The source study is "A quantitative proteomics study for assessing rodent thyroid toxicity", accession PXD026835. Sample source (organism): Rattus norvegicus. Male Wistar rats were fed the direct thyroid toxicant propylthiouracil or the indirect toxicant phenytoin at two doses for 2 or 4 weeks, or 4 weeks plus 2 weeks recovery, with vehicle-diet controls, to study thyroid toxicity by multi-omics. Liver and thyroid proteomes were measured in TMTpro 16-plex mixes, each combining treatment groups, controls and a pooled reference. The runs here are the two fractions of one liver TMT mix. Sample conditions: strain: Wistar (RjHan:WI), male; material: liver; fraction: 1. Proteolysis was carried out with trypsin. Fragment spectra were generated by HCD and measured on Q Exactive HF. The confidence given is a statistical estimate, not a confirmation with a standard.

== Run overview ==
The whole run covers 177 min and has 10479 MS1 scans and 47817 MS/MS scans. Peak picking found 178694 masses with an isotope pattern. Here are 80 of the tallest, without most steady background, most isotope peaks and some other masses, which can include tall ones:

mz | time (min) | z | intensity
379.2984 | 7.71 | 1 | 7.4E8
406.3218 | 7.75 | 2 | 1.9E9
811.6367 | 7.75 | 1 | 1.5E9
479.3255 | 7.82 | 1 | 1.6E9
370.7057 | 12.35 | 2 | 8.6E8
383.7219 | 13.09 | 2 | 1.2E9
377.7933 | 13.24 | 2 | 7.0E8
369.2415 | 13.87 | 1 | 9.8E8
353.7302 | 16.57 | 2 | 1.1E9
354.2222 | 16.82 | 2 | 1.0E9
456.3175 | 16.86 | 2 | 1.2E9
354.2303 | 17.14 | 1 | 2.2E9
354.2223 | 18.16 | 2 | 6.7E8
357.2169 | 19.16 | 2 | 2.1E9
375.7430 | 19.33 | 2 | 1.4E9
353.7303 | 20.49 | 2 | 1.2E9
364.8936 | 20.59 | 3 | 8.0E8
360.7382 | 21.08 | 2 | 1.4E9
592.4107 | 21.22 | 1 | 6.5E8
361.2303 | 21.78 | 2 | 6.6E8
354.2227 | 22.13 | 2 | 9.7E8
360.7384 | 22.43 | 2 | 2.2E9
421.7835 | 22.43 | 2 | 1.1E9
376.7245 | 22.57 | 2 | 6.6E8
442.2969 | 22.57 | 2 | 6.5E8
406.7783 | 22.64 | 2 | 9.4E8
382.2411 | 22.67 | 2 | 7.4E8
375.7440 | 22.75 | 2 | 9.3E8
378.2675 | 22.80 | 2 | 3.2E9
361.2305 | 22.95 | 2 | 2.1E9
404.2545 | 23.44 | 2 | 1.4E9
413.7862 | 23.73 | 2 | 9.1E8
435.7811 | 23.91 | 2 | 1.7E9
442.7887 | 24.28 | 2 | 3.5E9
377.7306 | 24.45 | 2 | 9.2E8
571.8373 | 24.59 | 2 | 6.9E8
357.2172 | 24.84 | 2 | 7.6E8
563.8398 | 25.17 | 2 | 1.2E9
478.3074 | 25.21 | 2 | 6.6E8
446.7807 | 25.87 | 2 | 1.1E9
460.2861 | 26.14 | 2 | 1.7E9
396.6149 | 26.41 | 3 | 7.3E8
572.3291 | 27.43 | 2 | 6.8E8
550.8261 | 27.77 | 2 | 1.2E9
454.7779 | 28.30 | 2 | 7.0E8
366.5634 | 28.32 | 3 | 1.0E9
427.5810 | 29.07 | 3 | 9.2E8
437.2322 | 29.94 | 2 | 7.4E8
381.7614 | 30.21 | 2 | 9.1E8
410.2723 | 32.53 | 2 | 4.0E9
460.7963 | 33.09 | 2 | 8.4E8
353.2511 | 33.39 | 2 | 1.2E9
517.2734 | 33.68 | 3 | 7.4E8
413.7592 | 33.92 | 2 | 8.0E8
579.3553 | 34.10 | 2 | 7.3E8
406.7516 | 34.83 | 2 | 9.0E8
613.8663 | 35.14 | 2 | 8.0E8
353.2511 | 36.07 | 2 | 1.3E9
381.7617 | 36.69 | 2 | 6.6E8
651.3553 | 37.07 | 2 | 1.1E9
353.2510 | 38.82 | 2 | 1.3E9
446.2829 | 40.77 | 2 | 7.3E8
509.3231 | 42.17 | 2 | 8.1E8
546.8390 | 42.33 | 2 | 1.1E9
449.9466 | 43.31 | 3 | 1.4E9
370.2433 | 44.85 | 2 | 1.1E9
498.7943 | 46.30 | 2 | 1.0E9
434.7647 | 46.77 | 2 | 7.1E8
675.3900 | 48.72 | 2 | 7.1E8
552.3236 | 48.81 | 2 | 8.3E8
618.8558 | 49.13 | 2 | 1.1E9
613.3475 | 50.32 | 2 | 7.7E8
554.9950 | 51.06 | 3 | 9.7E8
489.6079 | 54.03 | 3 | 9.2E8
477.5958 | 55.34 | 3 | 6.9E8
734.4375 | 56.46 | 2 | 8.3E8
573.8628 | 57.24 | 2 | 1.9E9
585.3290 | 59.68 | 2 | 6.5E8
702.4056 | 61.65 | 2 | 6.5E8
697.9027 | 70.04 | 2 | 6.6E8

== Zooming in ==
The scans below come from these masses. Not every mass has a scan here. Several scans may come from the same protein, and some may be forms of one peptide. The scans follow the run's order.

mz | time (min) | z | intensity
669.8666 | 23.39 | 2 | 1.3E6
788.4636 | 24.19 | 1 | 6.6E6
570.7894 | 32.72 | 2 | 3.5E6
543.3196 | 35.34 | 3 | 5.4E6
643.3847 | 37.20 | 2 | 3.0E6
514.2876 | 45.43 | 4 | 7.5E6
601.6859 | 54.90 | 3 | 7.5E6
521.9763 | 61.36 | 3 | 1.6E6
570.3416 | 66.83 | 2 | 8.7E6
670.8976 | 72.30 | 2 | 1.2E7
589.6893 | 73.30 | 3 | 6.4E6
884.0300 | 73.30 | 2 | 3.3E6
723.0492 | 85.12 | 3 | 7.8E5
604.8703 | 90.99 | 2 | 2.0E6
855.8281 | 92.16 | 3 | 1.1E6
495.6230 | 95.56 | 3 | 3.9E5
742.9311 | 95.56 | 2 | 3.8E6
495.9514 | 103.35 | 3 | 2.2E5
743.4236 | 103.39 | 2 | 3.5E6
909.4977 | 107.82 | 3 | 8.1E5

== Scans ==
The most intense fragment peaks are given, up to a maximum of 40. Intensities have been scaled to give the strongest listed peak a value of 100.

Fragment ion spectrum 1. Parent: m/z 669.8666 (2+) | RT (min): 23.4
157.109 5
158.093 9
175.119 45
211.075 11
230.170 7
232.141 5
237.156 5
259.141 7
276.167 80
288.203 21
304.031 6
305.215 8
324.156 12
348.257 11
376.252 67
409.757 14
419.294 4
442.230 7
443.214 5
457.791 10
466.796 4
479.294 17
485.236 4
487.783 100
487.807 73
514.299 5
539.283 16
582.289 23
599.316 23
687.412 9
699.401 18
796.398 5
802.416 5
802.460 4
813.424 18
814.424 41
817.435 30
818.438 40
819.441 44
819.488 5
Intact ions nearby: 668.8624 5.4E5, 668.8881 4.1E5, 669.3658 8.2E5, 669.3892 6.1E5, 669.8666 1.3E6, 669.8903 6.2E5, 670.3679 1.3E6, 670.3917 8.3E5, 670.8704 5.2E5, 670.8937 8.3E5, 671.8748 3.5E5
Proposed sequence: no peptide assigned

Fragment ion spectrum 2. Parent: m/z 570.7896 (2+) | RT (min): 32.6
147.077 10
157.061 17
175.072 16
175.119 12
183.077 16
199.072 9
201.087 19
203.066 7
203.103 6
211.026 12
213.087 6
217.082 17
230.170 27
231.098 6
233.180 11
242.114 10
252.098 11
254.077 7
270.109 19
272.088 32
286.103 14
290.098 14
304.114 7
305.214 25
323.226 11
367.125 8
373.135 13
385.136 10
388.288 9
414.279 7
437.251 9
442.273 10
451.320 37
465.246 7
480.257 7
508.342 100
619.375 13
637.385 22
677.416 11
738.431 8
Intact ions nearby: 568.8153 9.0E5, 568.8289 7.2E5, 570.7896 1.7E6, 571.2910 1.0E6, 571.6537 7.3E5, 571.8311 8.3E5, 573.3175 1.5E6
Proposed sequence: (+42.01)-ASSDTEGK(+304.21) [near certain]
From: Kynurenine 3-monooxygenase (Kmo, O88867)
Annotation:
451.320,y1
508.342,y2
637.385,y3
738.431,y4
201.087,b2
619.375,y3-H2O
183.077,b2-H2O
270.109,b3-H2O
385.136,b4-H2O
272.088,int. SSD-H2O
286.103,int. SDT-H2O
290.098,int. SSD
304.114,int. SDT
305.214,cleaved tag

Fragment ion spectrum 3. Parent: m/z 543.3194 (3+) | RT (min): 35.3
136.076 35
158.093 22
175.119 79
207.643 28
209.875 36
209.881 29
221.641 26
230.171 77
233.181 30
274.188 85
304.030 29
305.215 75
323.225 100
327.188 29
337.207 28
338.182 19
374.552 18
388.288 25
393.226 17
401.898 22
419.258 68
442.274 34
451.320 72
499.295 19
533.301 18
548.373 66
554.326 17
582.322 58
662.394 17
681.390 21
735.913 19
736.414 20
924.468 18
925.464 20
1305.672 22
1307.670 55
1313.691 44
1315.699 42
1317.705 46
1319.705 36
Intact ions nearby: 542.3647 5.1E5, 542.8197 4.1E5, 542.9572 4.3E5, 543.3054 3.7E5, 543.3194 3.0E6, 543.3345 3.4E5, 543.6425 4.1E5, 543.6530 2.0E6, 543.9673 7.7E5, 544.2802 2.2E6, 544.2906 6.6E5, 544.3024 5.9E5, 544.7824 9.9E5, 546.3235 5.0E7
Proposed sequence: (+304.21)-NYVENRPK(+304.21) [near certain]
From: Mitogen-activated protein kinase 9 (Mapk9, P49186) (or a close relative)
Annotation:
451.320,y1
548.373,y2
419.258,b1
582.322,b2
681.390,b3
924.468,b5
554.326,a2
136.076,immonium Y
305.215,cleaved tag
925.464,b5 M+1

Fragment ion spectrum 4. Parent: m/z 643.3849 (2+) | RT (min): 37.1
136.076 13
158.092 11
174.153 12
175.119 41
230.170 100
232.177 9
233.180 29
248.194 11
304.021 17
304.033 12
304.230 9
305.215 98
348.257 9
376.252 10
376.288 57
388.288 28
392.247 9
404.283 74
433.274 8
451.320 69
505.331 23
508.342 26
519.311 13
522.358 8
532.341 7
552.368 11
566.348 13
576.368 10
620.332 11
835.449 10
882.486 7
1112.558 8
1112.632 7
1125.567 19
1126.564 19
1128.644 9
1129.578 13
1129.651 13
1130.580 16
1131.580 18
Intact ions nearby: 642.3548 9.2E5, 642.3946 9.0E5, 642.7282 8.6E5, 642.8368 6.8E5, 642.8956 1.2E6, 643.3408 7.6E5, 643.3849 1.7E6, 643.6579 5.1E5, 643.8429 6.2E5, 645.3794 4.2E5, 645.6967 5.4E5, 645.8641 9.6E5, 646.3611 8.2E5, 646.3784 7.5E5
Proposed sequence: (+304.21)-VTASDGK(+304.21) [toss-up]
From: Protocadherin Fat 2 (Fat2, O88277), if the peptide is right
Annotation:
451.320,y1
508.342,y2
882.486,y6
404.283,b1
505.331,b2
576.368,b3
835.449,b6
376.288,a1
305.215,cleaved tag

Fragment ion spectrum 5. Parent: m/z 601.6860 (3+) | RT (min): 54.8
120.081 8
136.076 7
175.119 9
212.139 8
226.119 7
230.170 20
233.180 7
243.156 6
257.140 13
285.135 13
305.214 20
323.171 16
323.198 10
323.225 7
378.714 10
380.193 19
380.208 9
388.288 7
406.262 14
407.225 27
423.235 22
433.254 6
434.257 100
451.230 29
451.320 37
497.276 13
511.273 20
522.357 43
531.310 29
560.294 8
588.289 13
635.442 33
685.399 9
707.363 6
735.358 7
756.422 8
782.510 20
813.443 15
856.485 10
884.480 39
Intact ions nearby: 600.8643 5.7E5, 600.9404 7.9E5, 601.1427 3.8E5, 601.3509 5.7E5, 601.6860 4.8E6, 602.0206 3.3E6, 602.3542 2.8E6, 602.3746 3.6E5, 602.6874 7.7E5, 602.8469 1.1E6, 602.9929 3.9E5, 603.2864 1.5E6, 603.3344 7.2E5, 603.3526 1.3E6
Proposed sequence: (+304.21)-EPPQGAHFLAK(+304.21) [near certain]
From: Dihydrofolate reductase (Dhfr, Q920D2)
Annotation:
451.320,y1
522.357,y2
635.442,y3
782.510,y4
685.399,y10 2+
434.257,b1
531.310,b2
756.422,b4
813.443,b5
884.480,b6
511.273,b7 2+
406.262,a1
856.485,a6
226.119,int. PQ
257.140,int. HF-CO
285.135,int. HF
323.171,int. PPQ
380.193,int. PPQG
451.230,int. PPQGA
588.289,int. PPQGAH
120.081,immonium F
305.214,cleaved tag

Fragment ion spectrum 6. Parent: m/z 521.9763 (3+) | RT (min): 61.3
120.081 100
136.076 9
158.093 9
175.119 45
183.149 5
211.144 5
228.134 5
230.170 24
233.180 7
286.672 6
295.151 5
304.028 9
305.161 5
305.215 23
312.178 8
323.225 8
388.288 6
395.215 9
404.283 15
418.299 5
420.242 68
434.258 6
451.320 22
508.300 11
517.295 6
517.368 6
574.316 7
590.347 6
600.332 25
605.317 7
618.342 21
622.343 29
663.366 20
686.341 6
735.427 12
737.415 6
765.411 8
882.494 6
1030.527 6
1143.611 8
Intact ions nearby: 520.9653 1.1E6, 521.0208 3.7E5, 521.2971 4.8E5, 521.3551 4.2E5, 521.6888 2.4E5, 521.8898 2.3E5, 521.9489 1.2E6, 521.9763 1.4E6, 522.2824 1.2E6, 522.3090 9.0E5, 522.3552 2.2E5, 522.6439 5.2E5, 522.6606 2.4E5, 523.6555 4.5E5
Proposed sequence: (+304.21)-VLNNRPIMFR [very likely]
From: Ras GTPase-activating protein-binding protein 1 (G3bp1, D3ZYS7)
Annotation:
175.119,y1
663.366,y5
404.283,b1
517.368,b2
158.093,y1-NH3
305.161,y2-NH3
1030.527,y8-NH3
1143.611,y9-NH3
120.081,immonium F
305.215,cleaved tag

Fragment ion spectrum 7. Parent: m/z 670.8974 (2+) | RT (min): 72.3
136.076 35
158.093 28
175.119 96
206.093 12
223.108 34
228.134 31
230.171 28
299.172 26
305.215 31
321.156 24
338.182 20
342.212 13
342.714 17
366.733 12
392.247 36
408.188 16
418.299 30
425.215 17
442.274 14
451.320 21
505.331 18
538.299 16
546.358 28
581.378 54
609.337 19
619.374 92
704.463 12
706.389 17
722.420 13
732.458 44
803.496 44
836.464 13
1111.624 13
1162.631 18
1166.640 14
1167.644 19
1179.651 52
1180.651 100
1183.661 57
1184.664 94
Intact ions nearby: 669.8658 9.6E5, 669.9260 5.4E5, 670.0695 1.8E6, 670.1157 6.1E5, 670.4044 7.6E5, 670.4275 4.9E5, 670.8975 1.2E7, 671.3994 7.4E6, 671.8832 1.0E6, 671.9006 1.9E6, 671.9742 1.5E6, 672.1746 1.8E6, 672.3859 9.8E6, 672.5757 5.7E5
Proposed sequence: (+304.21)-SINLALSYR [near certain]
From: Kynurenine 3-monooxygenase (Kmo, O88867)
Annotation:
175.119,y1
338.182,y2
425.215,y3
538.299,y4
609.337,y5
722.420,y6
836.464,y7
392.247,b1
505.331,b2
619.374,b3
732.458,b4
803.496,b5
158.093,y1-NH3
321.156,y2-NH3
408.188,y3-NH3
704.463,a4
228.134,int. IN
299.172,int. NLA
136.076,immonium Y
305.215,cleaved tag

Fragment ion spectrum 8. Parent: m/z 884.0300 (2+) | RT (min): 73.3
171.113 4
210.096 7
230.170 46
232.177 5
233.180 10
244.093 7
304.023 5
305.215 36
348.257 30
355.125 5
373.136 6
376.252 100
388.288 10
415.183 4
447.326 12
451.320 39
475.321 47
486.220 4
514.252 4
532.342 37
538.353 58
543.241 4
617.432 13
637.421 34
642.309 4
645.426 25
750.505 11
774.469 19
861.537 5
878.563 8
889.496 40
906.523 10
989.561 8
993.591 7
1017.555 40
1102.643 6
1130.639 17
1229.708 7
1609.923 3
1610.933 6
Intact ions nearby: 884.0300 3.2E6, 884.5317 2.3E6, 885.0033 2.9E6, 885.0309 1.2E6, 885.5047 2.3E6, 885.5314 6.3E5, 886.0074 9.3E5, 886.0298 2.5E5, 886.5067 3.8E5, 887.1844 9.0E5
Proposed sequence: (+304.21)-AVGLEDQIVSK(+304.21) [near certain]
From: Kynurenine 3-monooxygenase (Kmo, O88867)
Annotation:
451.320,y1
538.353,y2
637.421,y3
750.505,y4
878.563,y5
993.591,y6
376.252,b1
475.321,b2
532.342,b3
645.426,b4
774.469,b5
889.496,b6
1017.555,b7
1130.639,b8
1229.708,b9
861.537,y5-NH3
348.257,a1
447.326,a2
617.432,a4
989.561,a7
1102.643,a8
171.113,int. GL
244.093,int. DQ
355.125,int. EDQ-H2O
373.136,int. EDQ
415.183,int. GLED
486.220,int. LEDQ
305.215,cleaved tag

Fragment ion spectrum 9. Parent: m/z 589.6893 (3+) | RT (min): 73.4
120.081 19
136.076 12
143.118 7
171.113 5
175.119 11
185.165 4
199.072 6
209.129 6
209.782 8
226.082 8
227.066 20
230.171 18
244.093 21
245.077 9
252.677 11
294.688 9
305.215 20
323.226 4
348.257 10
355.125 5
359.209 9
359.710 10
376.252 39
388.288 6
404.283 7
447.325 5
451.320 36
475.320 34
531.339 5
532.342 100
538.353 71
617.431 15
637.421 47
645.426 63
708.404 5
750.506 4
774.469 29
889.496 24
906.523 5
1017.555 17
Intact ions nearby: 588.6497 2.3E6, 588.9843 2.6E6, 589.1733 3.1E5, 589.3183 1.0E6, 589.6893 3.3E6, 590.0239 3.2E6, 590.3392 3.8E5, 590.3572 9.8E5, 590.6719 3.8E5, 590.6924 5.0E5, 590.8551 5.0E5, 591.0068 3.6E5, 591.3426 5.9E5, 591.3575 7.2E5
Same neutral mass as scan 8, at another charge and at about the same time. Recurring here: scan 8's b4, b5, b6, b7, y1, y2, y3 and y4.
Proposed sequence: (+304.21)-AVGLEDQIVSK(+304.21) [near certain]
From: Kynurenine 3-monooxygenase (Kmo, O88867)
Annotation:
451.320,y1
538.353,y2
637.421,y3
750.506,y4
376.252,b1
475.320,b2
532.342,b3
645.426,b4
774.469,b5
889.496,b6
1017.555,b7
348.257,a1
447.325,a2
617.431,a4
143.118,int. GL-CO
171.113,int. GL
227.066,int. ED-H2O
244.093,int. DQ
245.077,int. ED
305.215,cleaved tag

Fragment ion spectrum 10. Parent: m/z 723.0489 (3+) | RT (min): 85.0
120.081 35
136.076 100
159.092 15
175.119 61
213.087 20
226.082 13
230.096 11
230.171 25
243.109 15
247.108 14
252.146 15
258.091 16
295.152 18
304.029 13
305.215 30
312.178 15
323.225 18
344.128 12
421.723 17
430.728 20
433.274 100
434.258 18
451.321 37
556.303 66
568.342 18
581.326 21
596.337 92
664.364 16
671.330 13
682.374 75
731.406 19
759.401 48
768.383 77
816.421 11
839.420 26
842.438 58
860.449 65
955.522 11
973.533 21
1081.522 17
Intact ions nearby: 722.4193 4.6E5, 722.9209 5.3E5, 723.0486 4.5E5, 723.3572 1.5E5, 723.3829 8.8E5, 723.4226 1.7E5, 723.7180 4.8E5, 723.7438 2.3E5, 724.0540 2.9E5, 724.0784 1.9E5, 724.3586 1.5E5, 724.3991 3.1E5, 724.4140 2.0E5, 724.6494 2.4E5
Proposed sequence: (+304.21)-QYYTLLNQAPDMLHR [near certain]
From: Ras GTPase-activating protein-binding protein 1 (G3bp1, D3ZYS7)
Annotation:
175.119,y1
312.178,y2
556.303,y4
671.330,y5
768.383,y6
839.420,y7
1081.522,y9
433.274,b1
596.337,b2
759.401,b3
860.449,b4
973.533,b5
295.152,y2-NH3
842.438,b4-H2O
955.522,b5-H2O
568.342,a2
731.406,a3
213.087,int. PD
243.109,int. NQ
344.128,int. PDM
136.076,immonium Y
305.215,cleaved tag

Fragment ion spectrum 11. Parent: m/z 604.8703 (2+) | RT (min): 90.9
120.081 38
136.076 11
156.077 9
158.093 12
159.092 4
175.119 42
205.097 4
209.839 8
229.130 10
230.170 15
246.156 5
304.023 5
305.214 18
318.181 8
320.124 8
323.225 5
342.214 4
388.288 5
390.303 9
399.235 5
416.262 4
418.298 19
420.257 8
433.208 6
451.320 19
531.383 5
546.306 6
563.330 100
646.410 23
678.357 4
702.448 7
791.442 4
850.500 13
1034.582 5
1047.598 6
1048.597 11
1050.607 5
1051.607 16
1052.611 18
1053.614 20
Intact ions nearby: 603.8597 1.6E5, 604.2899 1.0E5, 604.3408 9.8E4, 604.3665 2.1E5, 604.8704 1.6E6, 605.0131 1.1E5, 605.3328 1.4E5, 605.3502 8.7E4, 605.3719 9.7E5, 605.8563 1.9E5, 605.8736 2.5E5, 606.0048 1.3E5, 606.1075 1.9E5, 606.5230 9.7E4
Proposed sequence: (+304.21)-LIDFGLAR [likely]; else (+304.21)-ILDFGLAR [long shot]
These differ only by I and L, which have the same mass.
From: Mitogen-activated protein kinase 9 (Mapk9, P49186) (or a close relative)
Annotation (top candidate):
175.119,y1
246.156,y2
416.262,y4
563.330,y5
678.357,y6
791.442,y7
418.298,b1
531.383,b2
646.410,b3
850.500,b5
158.093,y1-NH3
229.130,y2-NH3
342.214,y3-NH3
399.235,y4-NH3
546.306,y5-NH3
390.303,a1
205.097,int. FG
318.181,int. FGL
320.124,int. DFG
433.208,int. IDFG
120.081,immonium F
305.214,cleaved tag

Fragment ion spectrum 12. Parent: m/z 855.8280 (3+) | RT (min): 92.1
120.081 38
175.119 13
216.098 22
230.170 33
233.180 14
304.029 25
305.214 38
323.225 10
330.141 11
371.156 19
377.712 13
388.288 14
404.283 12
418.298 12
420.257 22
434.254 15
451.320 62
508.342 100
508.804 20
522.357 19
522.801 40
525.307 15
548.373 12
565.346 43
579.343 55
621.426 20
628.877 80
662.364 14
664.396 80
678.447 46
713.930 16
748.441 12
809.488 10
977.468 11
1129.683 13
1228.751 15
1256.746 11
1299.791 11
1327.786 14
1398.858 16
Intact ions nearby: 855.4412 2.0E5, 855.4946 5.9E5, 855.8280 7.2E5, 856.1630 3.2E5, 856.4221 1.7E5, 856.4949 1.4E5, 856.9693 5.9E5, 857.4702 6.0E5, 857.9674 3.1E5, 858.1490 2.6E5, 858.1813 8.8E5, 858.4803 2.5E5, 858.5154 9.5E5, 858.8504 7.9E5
Proposed sequence: (+304.21)-VRPLNC(+57.02)IVAVSQNMGIGK(+304.21) isolated at M+1 [near certain]
From: Dihydrofolate reductase (Dhfr, Q920D2)
Annotation:
451.320,y1
508.342,y2
621.426,y3
678.447,y4
809.488,y5
404.283,b1
522.801,b6 2+
579.343,b7 2+
1256.746,b8
628.877,b8 2+
1327.786,b9
664.396,b9 2+
713.930,b10 2+
748.441,b11-H2O 2+
1228.751,a8
1299.791,a9
216.098,int. SQ
330.141,int. SQN
305.214,cleaved tag

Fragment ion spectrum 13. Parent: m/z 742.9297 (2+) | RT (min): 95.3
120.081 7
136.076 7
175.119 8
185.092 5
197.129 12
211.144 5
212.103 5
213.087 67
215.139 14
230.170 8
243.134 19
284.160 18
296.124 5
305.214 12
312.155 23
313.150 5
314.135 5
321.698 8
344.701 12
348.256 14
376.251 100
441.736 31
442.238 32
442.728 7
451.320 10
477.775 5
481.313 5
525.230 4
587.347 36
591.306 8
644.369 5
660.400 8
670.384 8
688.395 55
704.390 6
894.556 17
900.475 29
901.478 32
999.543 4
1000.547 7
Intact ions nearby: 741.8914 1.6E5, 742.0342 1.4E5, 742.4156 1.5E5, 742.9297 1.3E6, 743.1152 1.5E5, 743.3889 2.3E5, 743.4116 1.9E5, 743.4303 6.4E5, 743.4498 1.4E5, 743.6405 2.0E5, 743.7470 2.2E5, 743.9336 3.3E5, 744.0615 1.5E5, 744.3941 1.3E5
Proposed sequence: (+304.21)-NGDLPWPLLR [very likely]
From: Dihydrofolate reductase (Dhfr, Q920D2)
Annotation:
175.119,y1
894.556,y7
591.306,b3
704.390,b4
481.313,y4-NH3
305.214,cleaved tag

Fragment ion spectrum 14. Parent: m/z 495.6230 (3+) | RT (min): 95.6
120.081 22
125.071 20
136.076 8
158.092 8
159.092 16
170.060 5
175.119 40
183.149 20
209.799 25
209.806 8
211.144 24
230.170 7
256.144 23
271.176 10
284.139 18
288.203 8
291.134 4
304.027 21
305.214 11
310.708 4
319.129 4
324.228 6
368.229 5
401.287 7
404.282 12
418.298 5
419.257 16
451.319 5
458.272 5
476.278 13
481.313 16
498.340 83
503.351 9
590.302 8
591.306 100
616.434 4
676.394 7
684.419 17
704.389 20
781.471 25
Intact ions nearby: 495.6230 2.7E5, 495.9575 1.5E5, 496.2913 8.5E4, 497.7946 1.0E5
The same neutral mass as scan 13, at another charge and at about the same time. Recurring here: scan 13's b3, b4 and y1.
Proposed sequence: (+304.21)-NGDLPWPLLR [near certain]
From: Dihydrofolate reductase (Dhfr, Q920D2)
Annotation:
175.119,y1
288.203,y2
401.287,y3
498.340,y4
684.419,y5
781.471,y6
419.257,b1
476.278,b2
591.306,b3
704.389,b4
158.092,y1-NH3
271.176,y2-NH3
481.313,y4-NH3
458.272,b2-H2O
676.394,a4
183.149,int. LP-CO
211.144,int. LP
256.144,int. PW-CO
284.139,int. PW
324.228,int. PLL
159.092,immonium W
305.214,cleaved tag

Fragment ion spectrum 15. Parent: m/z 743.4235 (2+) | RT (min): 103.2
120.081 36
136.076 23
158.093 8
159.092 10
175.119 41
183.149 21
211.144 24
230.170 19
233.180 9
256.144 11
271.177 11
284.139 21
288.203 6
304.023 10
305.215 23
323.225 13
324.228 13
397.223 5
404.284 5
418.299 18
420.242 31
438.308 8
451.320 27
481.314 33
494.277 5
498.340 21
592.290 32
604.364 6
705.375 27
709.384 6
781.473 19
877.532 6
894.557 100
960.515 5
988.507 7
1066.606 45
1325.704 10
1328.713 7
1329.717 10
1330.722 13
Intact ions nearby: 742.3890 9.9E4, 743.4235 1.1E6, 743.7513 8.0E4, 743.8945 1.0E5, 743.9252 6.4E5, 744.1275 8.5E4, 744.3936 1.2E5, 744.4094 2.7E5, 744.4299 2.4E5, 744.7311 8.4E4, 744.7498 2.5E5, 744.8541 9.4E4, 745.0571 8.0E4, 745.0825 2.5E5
Against scan 14, the neutral mass is about 0.99 Da heavier. Shared peaks include scan 14's y1, y2, y4 and y6. Moved by the same mass: scan 14's b1 to 420.242, b3 to 592.290, b4 to 705.375.
Proposed sequence: (+304.21)-N(+0.98)GDLPWPLLR [near certain]
From: Dihydrofolate reductase (Dhfr, Q920D2)
Annotation:
175.119,y1
288.203,y2
498.340,y4
781.473,y6
894.557,y7
1066.606,y9
420.242,b1
592.290,b3
705.375,b4
988.507,b6
158.093,y1-NH3
271.177,y2-NH3
481.314,y4-NH3
877.532,y7-NH3
960.515,a6
183.149,int. LP-CO
211.144,int. LP
256.144,int. PW-CO
284.139,int. PW
324.228,int. PLL
397.223,int. LPW
494.277,int. LPWP
159.092,immonium W
305.215,cleaved tag

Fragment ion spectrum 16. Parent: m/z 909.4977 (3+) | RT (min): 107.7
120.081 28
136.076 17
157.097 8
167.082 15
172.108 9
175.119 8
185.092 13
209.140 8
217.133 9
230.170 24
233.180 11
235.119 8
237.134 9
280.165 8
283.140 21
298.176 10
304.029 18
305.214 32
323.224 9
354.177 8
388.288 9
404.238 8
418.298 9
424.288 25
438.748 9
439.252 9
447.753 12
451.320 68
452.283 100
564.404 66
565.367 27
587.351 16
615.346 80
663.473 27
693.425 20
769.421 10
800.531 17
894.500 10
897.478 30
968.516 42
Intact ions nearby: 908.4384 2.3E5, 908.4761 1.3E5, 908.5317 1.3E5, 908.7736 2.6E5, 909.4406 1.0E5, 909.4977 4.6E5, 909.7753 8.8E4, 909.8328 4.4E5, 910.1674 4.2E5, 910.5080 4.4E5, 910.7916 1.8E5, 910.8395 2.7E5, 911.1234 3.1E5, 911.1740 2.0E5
Proposed sequence: (+304.21)-FYPGQAPSLAENFAEHVLK(+304.21) [near certain]
From: Mitochondrial chaperone BCS1 (Bcs1l, A6JVV4)
Annotation:
451.320,y1
564.404,y2
663.473,y3
800.531,y4
452.283,b1
615.346,b2
769.421,b4
897.478,b5
968.516,b6
424.288,a1
587.351,a2
157.097,int. PS-CO
167.082,int. PS-H2O
185.092,int. PS
209.140,int. HV-CO
237.134,int. HV
280.165,int. PSL-H2O
283.140,int. PGQ
298.176,int. PSL
354.177,int. PGQA
120.081,immonium F
136.076,immonium Y
305.214,cleaved tag

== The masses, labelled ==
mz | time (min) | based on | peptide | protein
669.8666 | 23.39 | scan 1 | unassigned | -
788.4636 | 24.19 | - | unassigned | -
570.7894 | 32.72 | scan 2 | (+42.01)-ASSDTEGK(+304.21) | Kmo
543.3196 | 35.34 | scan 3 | (+304.21)-NYVENRPK(+304.21) | Mapk9 (or a close relative)
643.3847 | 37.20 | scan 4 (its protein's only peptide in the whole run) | (+304.21)-VTASDGK(+304.21) (uncertain) | Fat2, if the peptide is right (rests on one peptide)
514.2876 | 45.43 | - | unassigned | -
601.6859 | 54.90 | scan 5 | (+304.21)-EPPQGAHFLAK(+304.21) | Dhfr
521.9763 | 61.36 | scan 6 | (+304.21)-VLNNRPIMFR | G3bp1
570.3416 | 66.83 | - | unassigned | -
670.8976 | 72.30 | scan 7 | (+304.21)-SINLALSYR | Kmo
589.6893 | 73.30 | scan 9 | (+304.21)-AVGLEDQIVSK(+304.21) | Kmo
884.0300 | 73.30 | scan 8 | (+304.21)-AVGLEDQIVSK(+304.21) | Kmo
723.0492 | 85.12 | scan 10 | (+304.21)-QYYTLLNQAPDMLHR | G3bp1
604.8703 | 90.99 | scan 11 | (+304.21)-LIDFGLAR (I or L uncertain) | Mapk9 (or a close relative)
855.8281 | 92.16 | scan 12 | (+304.21)-VRPLNC(+57.02)IVAVSQNMGIGK(+304.21) isolated at M+1 | Dhfr
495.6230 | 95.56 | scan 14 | (+304.21)-NGDLPWPLLR | Dhfr
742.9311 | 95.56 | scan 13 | (+304.21)-NGDLPWPLLR | Dhfr
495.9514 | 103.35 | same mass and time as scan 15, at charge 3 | (+304.21)-N(+0.98)GDLPWPLLR | Dhfr
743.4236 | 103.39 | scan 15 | (+304.21)-N(+0.98)GDLPWPLLR | Dhfr
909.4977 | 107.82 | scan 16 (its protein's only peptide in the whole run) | (+304.21)-FYPGQAPSLAENFAEHVLK(+304.21) | Bcs1l (rests on one peptide)

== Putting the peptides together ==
- Scans 2, 7, 8 and 9: 3 peptides of Kynurenine 3-monooxygenase (Kmo, O88867). These scans cover residues 2-9, 53-61 and 68-78 of its 478 residues.
- Scans 3 and 11: 2 peptides of Mitogen-activated protein kinase 9 (Mapk9, P49186). These scans cover residues 167-174 and 258-265 of its 423 residues. Each could also come from a close relative.
- Scans 5, 12, 13, 14 and 15: 3 peptides of Dihydrofolate reductase (Dhfr, Q920D2). These scans cover residues 2-29 and 82-92 of its 187 residues.
- Scans 6 and 10: 2 peptides of Ras GTPase-activating protein-binding protein 1 (G3bp1, D3ZYS7). These scans cover residues 18-32 and 392-401 of its 465 residues.